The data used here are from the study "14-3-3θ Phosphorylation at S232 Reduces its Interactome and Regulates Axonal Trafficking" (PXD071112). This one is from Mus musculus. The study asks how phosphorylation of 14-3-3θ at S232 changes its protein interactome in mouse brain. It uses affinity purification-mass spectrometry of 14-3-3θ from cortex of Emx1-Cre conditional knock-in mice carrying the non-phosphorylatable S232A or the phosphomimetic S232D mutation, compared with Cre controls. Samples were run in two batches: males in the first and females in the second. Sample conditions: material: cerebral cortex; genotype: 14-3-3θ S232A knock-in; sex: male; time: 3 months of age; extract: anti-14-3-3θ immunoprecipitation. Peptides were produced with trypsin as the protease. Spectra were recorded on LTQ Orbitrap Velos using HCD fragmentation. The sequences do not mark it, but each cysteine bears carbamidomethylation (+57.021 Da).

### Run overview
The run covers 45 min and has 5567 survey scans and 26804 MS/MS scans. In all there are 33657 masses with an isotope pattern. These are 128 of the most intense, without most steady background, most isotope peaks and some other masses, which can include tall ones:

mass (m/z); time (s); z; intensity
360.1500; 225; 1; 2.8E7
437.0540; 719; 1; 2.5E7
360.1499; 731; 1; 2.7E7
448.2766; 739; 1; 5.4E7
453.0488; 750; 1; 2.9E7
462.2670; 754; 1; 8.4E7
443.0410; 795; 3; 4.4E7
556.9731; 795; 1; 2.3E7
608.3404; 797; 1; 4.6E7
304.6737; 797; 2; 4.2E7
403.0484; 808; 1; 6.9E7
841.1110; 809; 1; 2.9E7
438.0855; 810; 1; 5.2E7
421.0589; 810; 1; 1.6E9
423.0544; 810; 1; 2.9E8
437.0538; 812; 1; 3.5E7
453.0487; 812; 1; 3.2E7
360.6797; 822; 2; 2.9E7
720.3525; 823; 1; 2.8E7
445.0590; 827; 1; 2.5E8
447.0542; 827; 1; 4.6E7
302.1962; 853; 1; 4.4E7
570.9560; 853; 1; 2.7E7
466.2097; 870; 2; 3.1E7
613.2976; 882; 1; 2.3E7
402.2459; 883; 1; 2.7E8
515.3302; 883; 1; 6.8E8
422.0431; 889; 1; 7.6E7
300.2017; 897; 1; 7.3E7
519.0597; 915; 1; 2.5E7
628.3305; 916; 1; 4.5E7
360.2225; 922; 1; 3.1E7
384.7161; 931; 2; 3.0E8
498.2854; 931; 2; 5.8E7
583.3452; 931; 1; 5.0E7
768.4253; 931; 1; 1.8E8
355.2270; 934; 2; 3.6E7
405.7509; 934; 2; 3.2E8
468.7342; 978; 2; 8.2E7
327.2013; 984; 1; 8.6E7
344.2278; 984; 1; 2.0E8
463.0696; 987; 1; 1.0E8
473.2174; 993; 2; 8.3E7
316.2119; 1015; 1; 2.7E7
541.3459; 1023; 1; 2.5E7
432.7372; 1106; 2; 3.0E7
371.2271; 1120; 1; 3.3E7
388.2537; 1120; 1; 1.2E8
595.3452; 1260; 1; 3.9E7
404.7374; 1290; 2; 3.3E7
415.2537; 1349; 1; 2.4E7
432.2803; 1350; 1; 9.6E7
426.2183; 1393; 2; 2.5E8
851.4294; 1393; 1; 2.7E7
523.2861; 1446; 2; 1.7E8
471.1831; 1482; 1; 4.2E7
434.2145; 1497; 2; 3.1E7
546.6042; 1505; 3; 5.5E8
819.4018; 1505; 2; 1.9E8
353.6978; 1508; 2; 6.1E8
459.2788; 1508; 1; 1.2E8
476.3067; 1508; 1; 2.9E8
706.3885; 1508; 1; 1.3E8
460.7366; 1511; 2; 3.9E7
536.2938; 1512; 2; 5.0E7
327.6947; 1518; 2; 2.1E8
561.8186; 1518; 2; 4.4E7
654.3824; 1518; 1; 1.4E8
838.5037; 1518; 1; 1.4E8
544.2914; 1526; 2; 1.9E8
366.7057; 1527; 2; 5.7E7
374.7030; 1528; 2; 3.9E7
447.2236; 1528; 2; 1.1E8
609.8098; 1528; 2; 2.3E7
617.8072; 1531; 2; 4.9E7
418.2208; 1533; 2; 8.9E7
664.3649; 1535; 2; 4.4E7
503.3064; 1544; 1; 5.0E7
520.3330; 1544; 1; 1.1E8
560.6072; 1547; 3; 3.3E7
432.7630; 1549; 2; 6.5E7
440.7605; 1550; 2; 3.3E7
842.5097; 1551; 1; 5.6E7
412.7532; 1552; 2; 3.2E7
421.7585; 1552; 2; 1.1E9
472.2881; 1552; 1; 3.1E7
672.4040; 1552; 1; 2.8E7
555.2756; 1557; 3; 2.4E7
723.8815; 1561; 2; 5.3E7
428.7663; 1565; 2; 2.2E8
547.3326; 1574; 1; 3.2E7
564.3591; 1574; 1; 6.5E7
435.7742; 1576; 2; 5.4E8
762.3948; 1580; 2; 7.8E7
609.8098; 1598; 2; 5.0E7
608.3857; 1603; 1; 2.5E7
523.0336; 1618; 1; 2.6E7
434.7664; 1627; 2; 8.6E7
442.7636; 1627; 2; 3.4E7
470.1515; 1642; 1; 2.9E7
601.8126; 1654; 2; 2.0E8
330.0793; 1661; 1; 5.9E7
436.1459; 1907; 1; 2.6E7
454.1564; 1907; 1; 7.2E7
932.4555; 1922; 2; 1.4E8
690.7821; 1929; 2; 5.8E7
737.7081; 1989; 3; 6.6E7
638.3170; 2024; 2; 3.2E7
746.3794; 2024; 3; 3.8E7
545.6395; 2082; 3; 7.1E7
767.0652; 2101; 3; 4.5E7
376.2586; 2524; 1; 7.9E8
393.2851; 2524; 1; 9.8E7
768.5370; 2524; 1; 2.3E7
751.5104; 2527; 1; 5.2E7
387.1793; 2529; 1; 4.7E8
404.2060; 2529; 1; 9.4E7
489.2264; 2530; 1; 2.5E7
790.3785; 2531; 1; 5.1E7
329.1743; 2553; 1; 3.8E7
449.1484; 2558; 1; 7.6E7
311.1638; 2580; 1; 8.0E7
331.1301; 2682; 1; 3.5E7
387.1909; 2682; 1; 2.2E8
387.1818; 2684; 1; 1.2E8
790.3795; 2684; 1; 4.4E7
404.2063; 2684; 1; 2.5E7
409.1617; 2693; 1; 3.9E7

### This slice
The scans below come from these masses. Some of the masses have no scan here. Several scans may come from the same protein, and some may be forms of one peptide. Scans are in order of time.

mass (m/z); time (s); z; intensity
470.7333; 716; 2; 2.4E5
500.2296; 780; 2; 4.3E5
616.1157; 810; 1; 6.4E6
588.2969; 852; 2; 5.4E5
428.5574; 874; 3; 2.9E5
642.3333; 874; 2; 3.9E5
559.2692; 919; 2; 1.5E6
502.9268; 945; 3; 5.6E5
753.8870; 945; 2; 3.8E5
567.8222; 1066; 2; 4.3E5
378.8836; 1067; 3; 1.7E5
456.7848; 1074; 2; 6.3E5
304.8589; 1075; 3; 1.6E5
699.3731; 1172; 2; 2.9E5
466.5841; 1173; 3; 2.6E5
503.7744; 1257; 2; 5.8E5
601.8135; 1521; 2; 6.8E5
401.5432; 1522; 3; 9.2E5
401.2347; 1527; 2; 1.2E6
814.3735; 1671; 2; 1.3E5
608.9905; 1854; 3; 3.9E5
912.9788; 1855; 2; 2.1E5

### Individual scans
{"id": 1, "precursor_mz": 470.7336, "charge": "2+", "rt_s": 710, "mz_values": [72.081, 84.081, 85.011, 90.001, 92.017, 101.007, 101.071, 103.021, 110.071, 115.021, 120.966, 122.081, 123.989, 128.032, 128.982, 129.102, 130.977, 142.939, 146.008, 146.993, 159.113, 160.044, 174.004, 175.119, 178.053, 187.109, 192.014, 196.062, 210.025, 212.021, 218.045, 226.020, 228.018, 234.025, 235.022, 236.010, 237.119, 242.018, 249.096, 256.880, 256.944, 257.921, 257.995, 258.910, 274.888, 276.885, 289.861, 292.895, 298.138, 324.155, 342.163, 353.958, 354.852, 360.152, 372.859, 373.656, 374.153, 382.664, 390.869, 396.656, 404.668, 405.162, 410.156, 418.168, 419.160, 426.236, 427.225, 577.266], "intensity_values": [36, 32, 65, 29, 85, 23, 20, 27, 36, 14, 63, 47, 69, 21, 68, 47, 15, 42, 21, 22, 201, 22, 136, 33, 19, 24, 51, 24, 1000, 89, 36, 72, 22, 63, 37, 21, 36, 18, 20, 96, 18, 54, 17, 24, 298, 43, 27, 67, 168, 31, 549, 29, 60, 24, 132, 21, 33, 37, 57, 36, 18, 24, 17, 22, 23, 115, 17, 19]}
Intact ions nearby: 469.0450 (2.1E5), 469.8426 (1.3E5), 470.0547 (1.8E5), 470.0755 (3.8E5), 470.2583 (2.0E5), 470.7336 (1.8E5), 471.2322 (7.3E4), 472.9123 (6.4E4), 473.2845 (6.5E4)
Assignments: nothing assigned
Possible sequences: no peptide assigned

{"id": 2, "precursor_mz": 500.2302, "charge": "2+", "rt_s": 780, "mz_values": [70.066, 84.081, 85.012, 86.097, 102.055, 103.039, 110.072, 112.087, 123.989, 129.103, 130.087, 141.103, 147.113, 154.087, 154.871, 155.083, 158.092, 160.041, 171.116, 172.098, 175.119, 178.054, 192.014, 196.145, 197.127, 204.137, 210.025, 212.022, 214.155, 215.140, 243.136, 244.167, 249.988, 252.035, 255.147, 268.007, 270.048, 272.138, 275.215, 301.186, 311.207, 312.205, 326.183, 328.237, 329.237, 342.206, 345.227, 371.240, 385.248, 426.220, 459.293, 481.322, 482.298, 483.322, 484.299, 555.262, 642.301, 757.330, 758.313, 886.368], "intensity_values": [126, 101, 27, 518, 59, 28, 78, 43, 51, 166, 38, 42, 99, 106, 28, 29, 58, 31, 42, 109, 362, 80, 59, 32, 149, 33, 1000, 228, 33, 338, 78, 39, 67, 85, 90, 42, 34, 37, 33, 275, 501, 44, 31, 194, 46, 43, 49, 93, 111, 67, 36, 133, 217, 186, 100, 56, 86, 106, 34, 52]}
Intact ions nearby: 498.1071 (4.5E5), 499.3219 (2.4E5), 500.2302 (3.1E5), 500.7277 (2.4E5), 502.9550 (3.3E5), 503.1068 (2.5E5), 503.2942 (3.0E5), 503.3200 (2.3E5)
Assignments: y1 at 175.119 | y3 at 426.220 | y4 at 555.262 | y5 at 642.301 | y6 at 757.330 | y7 at 886.368 | b2 at 243.136 | y1-NH3 at 158.092 | a2 at 215.140 | imm. L/I at 86.097 | imm. E at 102.055 | imm. H at 110.072 | imm. R-NH3 at 112.087
Possible sequences: {"LEDSENHR": "very strong, 99%"}

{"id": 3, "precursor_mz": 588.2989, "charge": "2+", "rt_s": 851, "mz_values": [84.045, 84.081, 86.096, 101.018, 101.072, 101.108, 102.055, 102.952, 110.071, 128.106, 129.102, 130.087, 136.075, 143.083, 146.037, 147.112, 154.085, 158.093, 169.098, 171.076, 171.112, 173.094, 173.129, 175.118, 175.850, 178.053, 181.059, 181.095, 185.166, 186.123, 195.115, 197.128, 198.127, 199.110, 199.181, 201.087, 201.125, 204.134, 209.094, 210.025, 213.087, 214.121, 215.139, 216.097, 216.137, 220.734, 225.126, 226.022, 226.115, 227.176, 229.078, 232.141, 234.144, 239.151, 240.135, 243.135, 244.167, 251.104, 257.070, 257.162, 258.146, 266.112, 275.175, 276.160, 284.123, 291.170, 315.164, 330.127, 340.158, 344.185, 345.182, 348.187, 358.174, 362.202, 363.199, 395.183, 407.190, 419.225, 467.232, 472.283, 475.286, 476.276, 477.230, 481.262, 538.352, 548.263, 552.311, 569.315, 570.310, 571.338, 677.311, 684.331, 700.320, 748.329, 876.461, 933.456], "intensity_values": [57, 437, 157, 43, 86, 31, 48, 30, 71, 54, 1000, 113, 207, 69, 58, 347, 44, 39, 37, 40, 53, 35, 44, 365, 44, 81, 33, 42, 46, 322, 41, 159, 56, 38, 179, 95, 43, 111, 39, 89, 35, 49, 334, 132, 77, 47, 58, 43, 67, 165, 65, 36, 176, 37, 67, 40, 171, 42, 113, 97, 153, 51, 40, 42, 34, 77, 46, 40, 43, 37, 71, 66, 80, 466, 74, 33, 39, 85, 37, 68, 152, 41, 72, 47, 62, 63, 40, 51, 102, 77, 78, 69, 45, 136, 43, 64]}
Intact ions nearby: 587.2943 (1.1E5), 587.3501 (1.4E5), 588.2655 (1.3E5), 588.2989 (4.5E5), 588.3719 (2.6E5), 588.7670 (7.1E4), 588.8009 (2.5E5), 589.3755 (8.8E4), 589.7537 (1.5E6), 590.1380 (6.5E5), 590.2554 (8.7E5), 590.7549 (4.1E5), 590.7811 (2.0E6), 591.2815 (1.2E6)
Assignments: y1 at 147.112 | y2 at 234.144 | y3 at 348.187 | y4 at 419.225 | y5 at 548.263 | y6 at 677.311 | y7 at 748.329 | y8 at 876.461 | y9 at 933.456 | y9 2+ at 467.232 | b2 at 243.135 | y1-H2O at 129.102 | y1-NH3 at 130.087 | y2-H2O at 216.137 | b2-H2O at 225.126 | b5-H2O at 481.262 | a1 at 102.055 | a2 at 215.139 | int. GKA at 257.162 | int. AEE at 330.127 | imm. E-H2O at 84.045 | imm. K-NH3 at 84.081 | imm. L/I at 86.096 | imm. K at 101.108
Possible sequences: {"ELGKAEEANSK": "very strong, 99%"}

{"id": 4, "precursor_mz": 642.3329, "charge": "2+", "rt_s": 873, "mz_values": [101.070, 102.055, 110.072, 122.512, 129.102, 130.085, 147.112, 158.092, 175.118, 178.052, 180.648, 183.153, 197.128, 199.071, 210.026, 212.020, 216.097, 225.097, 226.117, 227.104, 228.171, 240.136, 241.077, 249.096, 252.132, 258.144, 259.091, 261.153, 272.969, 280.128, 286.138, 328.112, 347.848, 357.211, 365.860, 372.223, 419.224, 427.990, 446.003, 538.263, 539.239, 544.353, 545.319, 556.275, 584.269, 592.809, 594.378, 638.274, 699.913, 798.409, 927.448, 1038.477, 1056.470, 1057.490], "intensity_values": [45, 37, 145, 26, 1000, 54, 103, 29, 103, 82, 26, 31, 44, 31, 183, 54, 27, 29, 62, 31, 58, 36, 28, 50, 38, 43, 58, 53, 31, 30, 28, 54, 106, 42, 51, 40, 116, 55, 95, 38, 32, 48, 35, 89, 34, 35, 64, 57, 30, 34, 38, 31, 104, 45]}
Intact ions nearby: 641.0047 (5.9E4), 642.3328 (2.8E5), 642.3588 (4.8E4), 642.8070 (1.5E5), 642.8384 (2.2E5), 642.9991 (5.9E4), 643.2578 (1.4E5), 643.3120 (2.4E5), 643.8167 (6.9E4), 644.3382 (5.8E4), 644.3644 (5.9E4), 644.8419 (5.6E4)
Assignments: y1 at 147.112 | y2 at 261.153 | y4 at 419.224 | y5 at 556.275 | y7 at 798.409 | y8 at 927.448 | y9 at 1056.470 | y10 2+ at 592.809 | b2 at 228.171 | b3 at 357.211 | y1-H2O at 129.102 | y1-NH3 at 130.085 | y5-H2O at 538.263 | y9-H2O at 1038.477 | y10-NH3 2+ at 584.269 | imm. E at 102.055 | imm. H at 110.072 | y9 isotope at 1057.490
Possible sequences: {"VKEEEIHSANK": "very strong, 99%"}

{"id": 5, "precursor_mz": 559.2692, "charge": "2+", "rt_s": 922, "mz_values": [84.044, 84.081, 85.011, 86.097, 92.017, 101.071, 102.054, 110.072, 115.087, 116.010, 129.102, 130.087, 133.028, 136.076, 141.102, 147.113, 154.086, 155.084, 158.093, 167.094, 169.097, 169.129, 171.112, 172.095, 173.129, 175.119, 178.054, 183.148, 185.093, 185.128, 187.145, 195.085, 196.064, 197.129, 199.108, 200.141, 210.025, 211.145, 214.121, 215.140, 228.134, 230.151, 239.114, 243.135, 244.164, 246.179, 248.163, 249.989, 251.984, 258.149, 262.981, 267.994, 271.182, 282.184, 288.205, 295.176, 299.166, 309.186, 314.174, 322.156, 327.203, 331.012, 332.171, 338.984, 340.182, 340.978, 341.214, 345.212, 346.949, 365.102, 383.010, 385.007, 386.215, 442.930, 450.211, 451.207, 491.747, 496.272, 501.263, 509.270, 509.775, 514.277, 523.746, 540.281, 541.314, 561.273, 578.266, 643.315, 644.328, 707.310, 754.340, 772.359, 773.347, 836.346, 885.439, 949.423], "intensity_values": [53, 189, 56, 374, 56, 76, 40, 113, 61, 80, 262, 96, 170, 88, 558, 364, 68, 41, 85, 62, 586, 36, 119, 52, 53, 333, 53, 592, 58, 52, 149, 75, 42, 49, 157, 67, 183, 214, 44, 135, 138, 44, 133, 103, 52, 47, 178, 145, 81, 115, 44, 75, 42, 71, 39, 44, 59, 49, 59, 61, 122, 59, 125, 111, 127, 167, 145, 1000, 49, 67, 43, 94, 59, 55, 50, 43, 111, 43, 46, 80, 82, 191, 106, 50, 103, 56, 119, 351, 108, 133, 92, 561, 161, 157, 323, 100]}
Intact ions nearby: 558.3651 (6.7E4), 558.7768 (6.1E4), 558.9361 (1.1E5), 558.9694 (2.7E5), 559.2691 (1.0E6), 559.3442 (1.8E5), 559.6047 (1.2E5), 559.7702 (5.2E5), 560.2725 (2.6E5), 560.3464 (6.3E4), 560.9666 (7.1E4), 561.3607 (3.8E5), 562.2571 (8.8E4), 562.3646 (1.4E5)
Assignments: y1 at 175.119 | y2 at 322.156 | y3 at 450.211 | y4 at 578.266 | y5 at 707.310 | y6 at 836.346 | y7 at 949.423 | y8 2+ at 523.746 | b2 at 169.097 | b3 at 282.184 | b5 at 540.281 | y1-NH3 at 158.093 | y3-CH4SO at 386.215 | y4-CH4SO at 514.277 | y5-CH4SO at 643.315 | y6-CH4SO at 772.359 | y7-CH4SO at 885.439 | y8-CH4SO 2+ at 491.747 | a2 at 141.102 | int. PLE at 340.182 | imm. E-H2O at 84.044 | imm. L/I at 86.097 | imm. Q at 101.071 | imm. E at 102.054 | y5-CH4SO isotope at 644.328
Possible sequences: {"APLEEQQM(+15.99)R": "very strong, 99%"}

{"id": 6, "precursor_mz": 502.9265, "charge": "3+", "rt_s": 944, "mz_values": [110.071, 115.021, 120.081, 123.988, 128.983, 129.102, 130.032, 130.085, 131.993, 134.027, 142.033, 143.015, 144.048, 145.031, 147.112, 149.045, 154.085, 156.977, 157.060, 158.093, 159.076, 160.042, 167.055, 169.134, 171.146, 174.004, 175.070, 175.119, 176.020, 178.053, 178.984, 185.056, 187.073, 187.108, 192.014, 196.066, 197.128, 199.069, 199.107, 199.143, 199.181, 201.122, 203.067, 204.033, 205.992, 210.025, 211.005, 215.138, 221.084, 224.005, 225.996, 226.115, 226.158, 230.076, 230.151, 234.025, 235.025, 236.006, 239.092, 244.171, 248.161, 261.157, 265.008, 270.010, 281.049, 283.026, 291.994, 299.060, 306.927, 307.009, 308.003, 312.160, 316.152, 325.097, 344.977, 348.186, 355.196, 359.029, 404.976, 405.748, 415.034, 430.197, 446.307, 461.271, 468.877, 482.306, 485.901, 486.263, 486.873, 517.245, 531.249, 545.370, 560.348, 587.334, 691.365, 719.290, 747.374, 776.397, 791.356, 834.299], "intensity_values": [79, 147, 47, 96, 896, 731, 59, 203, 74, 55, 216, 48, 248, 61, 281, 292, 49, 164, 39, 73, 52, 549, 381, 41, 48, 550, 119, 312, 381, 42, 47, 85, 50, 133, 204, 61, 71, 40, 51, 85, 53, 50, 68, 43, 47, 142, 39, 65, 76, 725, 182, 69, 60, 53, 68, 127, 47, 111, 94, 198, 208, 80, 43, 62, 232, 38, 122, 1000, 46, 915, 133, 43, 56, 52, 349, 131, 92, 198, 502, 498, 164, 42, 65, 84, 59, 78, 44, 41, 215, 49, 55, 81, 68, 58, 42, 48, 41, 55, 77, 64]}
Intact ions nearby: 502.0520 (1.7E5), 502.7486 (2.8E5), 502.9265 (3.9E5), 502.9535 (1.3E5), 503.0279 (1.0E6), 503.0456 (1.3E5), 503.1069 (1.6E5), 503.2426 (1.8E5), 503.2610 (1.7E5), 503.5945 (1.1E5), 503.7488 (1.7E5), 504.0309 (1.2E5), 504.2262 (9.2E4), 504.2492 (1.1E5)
Assignments: y1 at 147.112 | y2 at 248.161 | y4 at 446.307 | y5 at 545.370 | b3 2+ at 158.093 | b4 at 430.197 | b5 at 517.245 | b7 at 719.290 | b8 at 834.299 | b10 2+ at 531.249 | y1-H2O at 129.102 | y1-NH3 at 130.085 | y2-H2O at 230.151 | y4-NH3 2+ at 215.138
Possible sequences: {"KGEDSSDDKVVVTK": "strong, 90%"}

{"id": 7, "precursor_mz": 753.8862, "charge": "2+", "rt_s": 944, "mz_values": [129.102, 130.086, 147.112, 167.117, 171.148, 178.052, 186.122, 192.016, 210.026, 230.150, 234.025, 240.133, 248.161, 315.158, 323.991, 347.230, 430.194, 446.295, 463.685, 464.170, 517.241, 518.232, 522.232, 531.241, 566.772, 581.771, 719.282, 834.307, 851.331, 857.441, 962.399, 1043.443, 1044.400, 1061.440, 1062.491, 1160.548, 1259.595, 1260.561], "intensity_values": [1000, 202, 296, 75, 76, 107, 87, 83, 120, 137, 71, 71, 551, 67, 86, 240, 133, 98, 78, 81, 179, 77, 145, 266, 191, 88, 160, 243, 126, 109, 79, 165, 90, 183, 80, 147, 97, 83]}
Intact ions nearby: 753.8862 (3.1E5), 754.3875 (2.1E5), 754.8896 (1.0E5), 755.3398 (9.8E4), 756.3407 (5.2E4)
The same neutral mass as scan 6, at another charge and at about the same time. The peaks in common include scan 6's b4, b5, b7, b8, b10 2+, y1 and y2.
Assignments: y1 at 147.112 | y2 at 248.161 | y3 at 347.230 | y4 at 446.295 | b2 at 186.122 | b3 at 315.158 | b4 at 430.194 | b5 at 517.241 | b7 at 719.282 | b8 at 834.307 | b9 at 962.399 | b10 at 1061.440 | b10 2+ at 531.241 | b11 at 1160.548 | b12 at 1259.595 | y1-H2O at 129.102 | y1-NH3 at 130.086 | y2-H2O at 230.150 | b10-H2O at 1043.443 | b10-H2O 2+ at 522.232
Possible sequences: {"KGEDSSDDKVVVTK": "very strong, 99%"}

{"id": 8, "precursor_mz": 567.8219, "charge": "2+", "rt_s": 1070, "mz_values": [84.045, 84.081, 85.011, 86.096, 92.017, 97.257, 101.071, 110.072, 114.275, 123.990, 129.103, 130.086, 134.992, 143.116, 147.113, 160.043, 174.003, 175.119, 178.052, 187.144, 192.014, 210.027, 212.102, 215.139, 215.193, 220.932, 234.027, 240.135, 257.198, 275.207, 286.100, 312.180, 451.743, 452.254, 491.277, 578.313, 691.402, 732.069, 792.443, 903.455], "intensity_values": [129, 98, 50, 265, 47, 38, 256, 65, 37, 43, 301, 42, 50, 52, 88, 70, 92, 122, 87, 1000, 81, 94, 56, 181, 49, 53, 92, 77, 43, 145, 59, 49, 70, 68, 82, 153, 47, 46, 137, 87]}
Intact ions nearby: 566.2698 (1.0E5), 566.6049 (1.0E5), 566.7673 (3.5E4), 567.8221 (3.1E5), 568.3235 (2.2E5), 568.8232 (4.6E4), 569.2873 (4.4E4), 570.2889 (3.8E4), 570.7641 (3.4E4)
Assignments: y1 at 147.113 | y2 at 275.207 | y4 at 491.277 | y5 at 578.313 | y6 at 691.402 | y7 at 792.443 | b2 at 215.139 | y1-H2O at 129.103 | y1-NH3 at 130.086 | y2-H2O at 257.198 | y8-H2O 2+ at 451.743 | a2 at 187.144 | imm. E-H2O at 84.045 | imm. K-NH3 at 84.081 | imm. L/I at 86.096 | imm. Q at 101.071
Possible sequences: {"TLQTLSSEKK": "very strong, 99%"}

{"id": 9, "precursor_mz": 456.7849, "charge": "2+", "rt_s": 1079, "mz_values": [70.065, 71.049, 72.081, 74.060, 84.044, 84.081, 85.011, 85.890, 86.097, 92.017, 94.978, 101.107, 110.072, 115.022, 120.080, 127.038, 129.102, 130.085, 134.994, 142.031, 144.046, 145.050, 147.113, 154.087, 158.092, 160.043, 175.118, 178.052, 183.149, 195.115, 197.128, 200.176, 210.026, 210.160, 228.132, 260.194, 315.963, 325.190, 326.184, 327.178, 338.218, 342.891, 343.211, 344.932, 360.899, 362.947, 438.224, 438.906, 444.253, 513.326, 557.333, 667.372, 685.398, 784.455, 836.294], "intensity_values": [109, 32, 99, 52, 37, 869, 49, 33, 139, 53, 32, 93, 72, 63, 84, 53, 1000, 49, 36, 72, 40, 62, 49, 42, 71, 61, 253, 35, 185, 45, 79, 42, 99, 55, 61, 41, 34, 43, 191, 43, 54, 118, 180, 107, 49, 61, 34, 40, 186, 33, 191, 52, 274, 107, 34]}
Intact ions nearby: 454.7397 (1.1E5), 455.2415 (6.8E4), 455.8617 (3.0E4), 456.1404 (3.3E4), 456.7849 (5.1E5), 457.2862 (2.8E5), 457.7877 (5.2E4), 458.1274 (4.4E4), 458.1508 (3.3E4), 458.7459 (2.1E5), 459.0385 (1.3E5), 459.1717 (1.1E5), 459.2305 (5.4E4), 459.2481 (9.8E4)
Assignments: y1 at 175.118 | y3 at 343.211 | y4 at 444.253 | y5 at 557.333 | y6 at 685.398 | y7 at 784.455 | y1-NH3 at 158.092 | y3-NH3 at 326.184 | y6-H2O at 667.372 | b2-H2O at 210.160 | b3-H2O at 338.218 | a1 at 101.107 | a2 at 200.176 | imm. P at 70.065 | imm. V at 72.081 | imm. T at 74.060 | imm. Q-NH3 at 84.044 | imm. K-NH3 at 84.081 | imm. L/I at 86.097
Possible sequences: {"KVQLTPAR": "very strong, 99%"}

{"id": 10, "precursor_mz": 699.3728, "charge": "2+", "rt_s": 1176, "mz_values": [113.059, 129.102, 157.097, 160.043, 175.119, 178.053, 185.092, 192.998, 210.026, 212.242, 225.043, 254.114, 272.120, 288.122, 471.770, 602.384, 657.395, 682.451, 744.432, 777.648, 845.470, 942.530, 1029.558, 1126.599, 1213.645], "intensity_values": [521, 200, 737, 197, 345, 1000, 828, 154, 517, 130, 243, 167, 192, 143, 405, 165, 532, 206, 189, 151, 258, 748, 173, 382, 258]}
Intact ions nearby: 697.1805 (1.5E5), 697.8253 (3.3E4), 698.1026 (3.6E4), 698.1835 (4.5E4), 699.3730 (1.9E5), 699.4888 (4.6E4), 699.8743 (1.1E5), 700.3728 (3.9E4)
Assignments: y6 at 657.395 | y7 at 744.432 | y8 at 845.470 | y9 at 942.530 | y9 2+ at 471.770 | y10 at 1029.558 | y11 at 1126.599 | y12 at 1213.645 | b2 at 185.092 | b3 at 272.120 | y1-H2O at 129.102 | b3-H2O at 254.114 | a2 at 157.097
Possible sequences: {"SPSPSPTSPGSLRK": "very strong, 99%"}

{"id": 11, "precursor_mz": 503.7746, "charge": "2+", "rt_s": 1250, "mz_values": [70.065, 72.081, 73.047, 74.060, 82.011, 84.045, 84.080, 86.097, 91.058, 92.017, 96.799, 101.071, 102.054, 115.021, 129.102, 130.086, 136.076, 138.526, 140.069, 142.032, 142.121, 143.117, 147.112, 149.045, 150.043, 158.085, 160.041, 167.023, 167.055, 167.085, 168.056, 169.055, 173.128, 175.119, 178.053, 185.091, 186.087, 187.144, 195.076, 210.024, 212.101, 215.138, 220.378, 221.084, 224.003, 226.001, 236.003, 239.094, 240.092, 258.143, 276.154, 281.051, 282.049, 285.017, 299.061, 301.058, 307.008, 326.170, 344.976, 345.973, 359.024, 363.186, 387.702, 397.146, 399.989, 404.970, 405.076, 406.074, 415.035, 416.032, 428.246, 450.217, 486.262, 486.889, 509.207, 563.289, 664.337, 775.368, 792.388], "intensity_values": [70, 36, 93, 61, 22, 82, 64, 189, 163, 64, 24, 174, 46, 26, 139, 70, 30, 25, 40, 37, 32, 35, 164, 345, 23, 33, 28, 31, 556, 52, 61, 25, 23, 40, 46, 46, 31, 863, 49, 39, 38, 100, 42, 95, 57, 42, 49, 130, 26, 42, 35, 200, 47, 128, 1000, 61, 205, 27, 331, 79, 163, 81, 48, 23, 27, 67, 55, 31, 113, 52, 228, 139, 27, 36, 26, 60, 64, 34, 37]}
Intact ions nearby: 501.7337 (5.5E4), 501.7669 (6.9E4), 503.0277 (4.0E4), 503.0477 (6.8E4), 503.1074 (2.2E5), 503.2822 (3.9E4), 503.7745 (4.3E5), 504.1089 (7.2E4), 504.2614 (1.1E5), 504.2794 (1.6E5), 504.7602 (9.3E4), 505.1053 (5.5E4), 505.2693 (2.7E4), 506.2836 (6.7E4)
Relative to scan 8, the neutral mass is about 128.09 Da lighter. The peaks in common include scan 8's b2 and y1. Shifted by that mass: scan 8's y4 to 363.186 (y3 here), y5 to 450.217 (y4 here).
Assignments: y1 at 147.112 | y2 at 276.154 | y3 at 363.186 | y4 at 450.217 | b2 at 215.138 | y1-H2O at 129.102 | y1-NH3 at 130.086 | y2-H2O at 258.143 | y7-NH3 at 775.368 | y7-H2O 2+ at 387.702 | b3-NH3 at 326.170 | a1 at 74.060 | a2 at 187.144 | imm. E-H2O at 84.045 | imm. K-NH3 at 84.080 | imm. L/I at 86.097 | imm. Q at 101.071 | imm. E at 102.054
Possible sequences: {"TLQTLSSEK": "very strong, 99%"}

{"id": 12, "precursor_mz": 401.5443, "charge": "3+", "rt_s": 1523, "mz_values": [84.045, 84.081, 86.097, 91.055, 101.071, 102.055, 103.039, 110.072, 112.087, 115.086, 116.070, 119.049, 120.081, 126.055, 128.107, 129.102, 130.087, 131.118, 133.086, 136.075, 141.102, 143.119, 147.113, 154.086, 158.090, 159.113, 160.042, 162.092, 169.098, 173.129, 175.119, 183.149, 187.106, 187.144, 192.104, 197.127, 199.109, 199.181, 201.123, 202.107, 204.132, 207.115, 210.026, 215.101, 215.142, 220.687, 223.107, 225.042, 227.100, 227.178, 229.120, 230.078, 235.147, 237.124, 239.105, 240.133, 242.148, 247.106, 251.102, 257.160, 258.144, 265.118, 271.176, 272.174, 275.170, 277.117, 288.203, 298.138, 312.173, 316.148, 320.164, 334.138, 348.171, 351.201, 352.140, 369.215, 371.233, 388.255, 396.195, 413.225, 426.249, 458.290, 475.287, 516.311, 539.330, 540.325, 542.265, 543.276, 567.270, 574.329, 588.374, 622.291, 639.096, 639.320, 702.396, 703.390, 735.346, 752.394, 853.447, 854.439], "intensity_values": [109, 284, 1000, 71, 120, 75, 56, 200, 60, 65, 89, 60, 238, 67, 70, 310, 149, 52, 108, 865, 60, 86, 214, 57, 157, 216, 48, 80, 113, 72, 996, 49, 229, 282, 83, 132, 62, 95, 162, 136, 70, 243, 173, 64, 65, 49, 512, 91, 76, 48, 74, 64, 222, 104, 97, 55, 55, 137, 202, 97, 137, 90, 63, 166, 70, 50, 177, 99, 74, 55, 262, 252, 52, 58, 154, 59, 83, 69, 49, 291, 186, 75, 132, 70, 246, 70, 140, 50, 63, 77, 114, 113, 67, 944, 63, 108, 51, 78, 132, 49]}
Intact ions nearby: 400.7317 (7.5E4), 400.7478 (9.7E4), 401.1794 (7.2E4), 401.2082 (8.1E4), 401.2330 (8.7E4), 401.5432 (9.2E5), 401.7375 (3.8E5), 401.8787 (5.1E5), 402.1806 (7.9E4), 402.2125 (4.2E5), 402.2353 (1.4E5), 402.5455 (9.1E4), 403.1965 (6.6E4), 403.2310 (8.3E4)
Assignments: y1 at 175.119 | y2 at 312.173 | y3 at 413.225 | y3 2+ at 207.115 | y4 at 542.265 | y5 at 639.320 | y5 2+ at 320.164 | y6 at 752.394 | y7 at 853.447 | b2 at 187.106 | y1-NH3 at 158.090 | y3-NH3 at 396.195 | y5-NH3 at 622.291 | y9-H2O 2+ at 543.276 | b2-H2O at 169.098 | a2 at 159.113 | int. TI-CO at 187.144 | int. TI-H2O at 197.127 | int. PE-CO at 199.109 | int. TI at 215.142 | int. SY-CO at 223.107 | int. PE at 227.100 | int. YT-CO at 237.124 | int. YT-H2O at 247.106 | int. SY at 251.102 | int. YT at 265.118 | imm. E-H2O at 84.045 | imm. L/I at 86.097 | imm. E at 102.055 | imm. H at 110.072 | imm. R-NH3 at 112.087 | imm. Y at 136.075 | y7 isotope at 854.439
Possible sequences: {"VSYTIPETHR": "very strong, 99%"}

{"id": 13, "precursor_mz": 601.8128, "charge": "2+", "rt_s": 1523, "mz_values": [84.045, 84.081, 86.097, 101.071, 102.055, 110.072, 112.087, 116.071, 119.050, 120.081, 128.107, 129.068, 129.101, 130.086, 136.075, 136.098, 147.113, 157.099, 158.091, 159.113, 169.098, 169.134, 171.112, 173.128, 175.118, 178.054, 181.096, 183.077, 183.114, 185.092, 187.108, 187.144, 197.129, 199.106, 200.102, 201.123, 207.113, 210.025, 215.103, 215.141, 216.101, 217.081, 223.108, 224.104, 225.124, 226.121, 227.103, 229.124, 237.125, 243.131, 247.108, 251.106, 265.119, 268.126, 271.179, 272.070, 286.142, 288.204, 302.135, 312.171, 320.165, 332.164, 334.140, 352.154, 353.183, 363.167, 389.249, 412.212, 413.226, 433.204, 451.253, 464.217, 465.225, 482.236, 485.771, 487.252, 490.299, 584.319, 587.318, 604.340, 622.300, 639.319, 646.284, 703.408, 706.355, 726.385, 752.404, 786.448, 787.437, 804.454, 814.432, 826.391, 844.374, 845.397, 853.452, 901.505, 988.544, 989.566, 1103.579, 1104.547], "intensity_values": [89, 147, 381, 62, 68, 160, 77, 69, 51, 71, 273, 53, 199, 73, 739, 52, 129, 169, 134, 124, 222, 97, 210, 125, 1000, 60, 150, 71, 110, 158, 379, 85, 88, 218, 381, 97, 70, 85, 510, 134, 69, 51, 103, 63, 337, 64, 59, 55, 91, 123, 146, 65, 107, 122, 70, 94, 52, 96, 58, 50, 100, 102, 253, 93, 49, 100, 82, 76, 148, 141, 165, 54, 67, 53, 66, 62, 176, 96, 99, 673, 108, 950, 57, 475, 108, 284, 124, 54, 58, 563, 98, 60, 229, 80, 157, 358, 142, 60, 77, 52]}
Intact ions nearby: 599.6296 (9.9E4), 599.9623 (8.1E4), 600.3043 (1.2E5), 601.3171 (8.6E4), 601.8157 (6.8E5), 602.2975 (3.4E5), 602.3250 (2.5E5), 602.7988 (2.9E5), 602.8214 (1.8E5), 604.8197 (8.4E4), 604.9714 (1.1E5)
Same neutral mass as scan 12, in a different charge state and at about the same time. The peaks in common include scan 12's b2, y1, y3, y5, y5 2+, y6 and y7.
Assignments: y1 at 175.118 | y3 at 413.226 | y5 at 639.319 | y5 2+ at 320.165 | y6 at 752.404 | y7 at 853.452 | b2 at 187.108 | y1-NH3 at 158.091 | y5-NH3 at 622.300 | b2-H2O at 169.098 | b3-H2O at 332.164 | b4-H2O at 433.204 | a2 at 159.113 | int. SYT-H2O at 334.140 | int. SYT at 352.154 | imm. E-H2O at 84.045 | imm. L/I at 86.097 | imm. E at 102.055 | imm. H at 110.072 | imm. R-NH3 at 112.087 | imm. Y at 136.075
Possible sequences: {"VSYTIPETHR": "very strong, 99%"}

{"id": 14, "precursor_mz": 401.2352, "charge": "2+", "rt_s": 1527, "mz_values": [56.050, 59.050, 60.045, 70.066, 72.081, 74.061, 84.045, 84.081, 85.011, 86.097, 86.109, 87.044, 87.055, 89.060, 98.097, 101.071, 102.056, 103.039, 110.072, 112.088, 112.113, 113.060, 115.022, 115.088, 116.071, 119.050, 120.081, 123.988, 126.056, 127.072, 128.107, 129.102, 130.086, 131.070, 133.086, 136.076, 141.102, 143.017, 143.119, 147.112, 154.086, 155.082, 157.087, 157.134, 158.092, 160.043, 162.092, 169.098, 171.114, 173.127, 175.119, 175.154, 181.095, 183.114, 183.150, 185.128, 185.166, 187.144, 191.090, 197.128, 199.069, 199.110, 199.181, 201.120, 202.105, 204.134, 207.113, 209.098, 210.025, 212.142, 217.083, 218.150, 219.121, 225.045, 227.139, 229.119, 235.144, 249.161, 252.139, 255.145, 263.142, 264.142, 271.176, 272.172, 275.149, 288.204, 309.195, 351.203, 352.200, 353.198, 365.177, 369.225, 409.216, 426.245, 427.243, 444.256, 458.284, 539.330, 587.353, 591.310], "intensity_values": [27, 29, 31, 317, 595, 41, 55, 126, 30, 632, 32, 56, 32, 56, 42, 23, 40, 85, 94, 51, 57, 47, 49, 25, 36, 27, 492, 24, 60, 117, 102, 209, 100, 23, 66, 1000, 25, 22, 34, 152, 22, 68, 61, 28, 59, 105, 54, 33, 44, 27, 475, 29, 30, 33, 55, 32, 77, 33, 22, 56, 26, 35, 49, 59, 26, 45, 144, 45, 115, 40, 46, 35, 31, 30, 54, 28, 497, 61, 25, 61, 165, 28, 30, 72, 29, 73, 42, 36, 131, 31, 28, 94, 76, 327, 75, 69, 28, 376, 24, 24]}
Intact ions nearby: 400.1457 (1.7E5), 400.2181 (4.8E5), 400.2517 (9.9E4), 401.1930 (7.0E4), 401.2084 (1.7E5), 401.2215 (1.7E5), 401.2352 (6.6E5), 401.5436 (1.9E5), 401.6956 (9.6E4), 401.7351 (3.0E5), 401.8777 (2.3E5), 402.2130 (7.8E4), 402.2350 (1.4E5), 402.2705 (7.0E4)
Assignments: y1 at 175.119 | y2 at 272.172 | y3 at 369.225 | y4 at 426.245 | y5 at 539.330 | b2 at 263.142 | y1-NH3 at 158.092 | y2-NH3 at 255.145 | y3-NH3 at 352.200 | y4-NH3 at 409.216 | a2 at 235.144 | int. LG-CO at 143.119 | int. GP at 155.082 | int. LG at 171.114 | int. GPP at 252.139 | imm. P at 70.066 | imm. V at 72.081 | imm. L/I at 86.097 | imm. R-NH3 at 112.088 | imm. Y at 136.076 | b2 isotope at 264.142 | y3-NH3 isotope at 353.198 | y4 isotope at 427.243
Possible sequences: {"VYLGPPR": "very strong, 99%"}

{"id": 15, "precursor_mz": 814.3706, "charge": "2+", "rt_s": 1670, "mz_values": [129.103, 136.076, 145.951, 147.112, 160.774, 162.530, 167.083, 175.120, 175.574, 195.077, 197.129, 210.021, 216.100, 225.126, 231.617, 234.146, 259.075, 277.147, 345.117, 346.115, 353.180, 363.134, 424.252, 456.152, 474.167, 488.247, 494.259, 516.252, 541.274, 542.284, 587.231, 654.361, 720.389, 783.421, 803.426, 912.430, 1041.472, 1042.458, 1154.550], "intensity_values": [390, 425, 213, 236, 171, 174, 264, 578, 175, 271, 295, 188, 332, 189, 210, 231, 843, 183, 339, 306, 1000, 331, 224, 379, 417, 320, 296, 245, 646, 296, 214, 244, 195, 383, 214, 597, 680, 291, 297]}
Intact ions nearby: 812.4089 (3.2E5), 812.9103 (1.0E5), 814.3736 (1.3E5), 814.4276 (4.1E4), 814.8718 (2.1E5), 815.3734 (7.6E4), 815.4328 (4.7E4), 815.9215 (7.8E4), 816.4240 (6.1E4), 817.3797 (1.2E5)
Assignments: y1 at 175.120 | y5 at 541.274 | y6 at 654.361 | y7 at 783.421 | y8 at 912.430 | y9 at 1041.472 | y10 at 1154.550 | b2 at 259.075 | b3 at 346.115 | b4 at 474.167 | b5 at 587.231 | b2-CH4SO at 195.077 | b4-H2O at 456.152 | int. SQ at 216.100 | int. M(+15.99)SQ-H2O at 345.117 | int. M(+15.99)SQ at 363.134 | y5 isotope at 542.284 | y9 isotope at 1042.458
Possible sequences: {"(-17.03)-QM(+15.99)SQLEEELGTAHR": "very strong, 99%"}

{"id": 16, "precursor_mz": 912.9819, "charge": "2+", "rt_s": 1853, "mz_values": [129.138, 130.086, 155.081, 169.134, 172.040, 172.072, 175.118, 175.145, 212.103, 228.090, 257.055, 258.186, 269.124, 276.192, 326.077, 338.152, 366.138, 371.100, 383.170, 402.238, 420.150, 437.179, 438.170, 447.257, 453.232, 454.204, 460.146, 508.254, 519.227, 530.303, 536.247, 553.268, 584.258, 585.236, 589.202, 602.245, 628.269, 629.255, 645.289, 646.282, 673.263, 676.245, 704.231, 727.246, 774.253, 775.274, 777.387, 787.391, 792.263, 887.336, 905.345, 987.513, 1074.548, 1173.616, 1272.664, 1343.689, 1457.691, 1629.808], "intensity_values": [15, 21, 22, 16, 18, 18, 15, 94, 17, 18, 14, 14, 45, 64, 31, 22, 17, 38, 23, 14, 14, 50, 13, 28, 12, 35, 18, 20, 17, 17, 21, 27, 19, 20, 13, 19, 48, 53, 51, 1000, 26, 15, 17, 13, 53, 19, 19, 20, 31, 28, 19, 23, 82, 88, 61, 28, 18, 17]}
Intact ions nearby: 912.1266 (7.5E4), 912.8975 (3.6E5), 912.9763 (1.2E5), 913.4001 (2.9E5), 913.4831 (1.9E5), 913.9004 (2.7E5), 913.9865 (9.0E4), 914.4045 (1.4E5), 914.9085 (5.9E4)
Assignments: y1 at 175.118 | y3 at 402.238 | y4 at 530.303 | y6 at 787.391 | y8 at 987.513 | y9 at 1074.548 | y10 at 1173.616 | y11 at 1272.664 | y12 at 1343.689 | b6 at 553.268 | y14-H2O 2+ at 777.387 | b6-NH3 at 536.247 | a2 at 169.134
Possible sequences: {"VPGNNAVVSSLQEQLNR": "very strong, 99%"}

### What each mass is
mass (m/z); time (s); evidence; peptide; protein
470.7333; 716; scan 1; unassigned; -
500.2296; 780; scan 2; LEDSENHR; Arhgef7
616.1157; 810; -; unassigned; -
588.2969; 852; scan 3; ELGKAEEANSK; Ppfia3
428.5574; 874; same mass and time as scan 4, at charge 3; VKEEEIHSANK; Arhgef10l
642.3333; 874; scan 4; VKEEEIHSANK; Arhgef10l
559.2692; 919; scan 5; APLEEQQM(+15.99)R; Rims1
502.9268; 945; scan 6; KGEDSSDDKVVVTK; Nefm
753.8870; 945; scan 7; KGEDSSDDKVVVTK; Nefm
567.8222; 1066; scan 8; TLQTLSSEKK; Dclk1
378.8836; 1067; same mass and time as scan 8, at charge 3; TLQTLSSEKK; Dclk1
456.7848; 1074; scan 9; KVQLTPAR; Arhgap23
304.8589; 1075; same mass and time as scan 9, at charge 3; KVQLTPAR; Arhgap23
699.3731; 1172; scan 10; SPSPSPTSPGSLRK; Dclk1
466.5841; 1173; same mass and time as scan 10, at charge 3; SPSPSPTSPGSLRK; Dclk1
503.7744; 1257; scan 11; TLQTLSSEK; Dclk1
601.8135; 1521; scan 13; VSYTIPETHR; Pitpnm2
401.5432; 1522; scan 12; VSYTIPETHR; Pitpnm2
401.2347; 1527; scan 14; VYLGPPR; Arhgef10l
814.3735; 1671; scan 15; (-17.03)-QM(+15.99)SQLEEELGTAHR; Ppfia3
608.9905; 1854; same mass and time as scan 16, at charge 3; VPGNNAVVSSLQEQLNR; Arhgap23
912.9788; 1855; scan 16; VPGNNAVVSSLQEQLNR; Arhgap23

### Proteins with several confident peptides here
- Scans 3 and 15: 2 peptides of Liprin-alpha-3 (Ppfia3, P60469). These scans cover residues 262-286 of its 1194 residues.
- Scans 4 and 14: 2 peptides of Rho guanine nucleotide exchange factor 10-like protein (Arhgef10l, A2AWP8). These scans cover residues 643-649 and 699-709 of its 1280 residues.
- Scans 8, 10 and 11: 3 peptides of Serine/threonine-protein kinase DCLK1 (Dclk1, Q9JLM8). These scans cover residues 46-55 and 330-343 of its 756 residues.
- Scans 9 and 16: 2 peptides of Rho GTPase-activating protein 23 (Arhgap23, Q69ZH9). These scans cover residues 498-505 and 939-955 of its 1483 residues.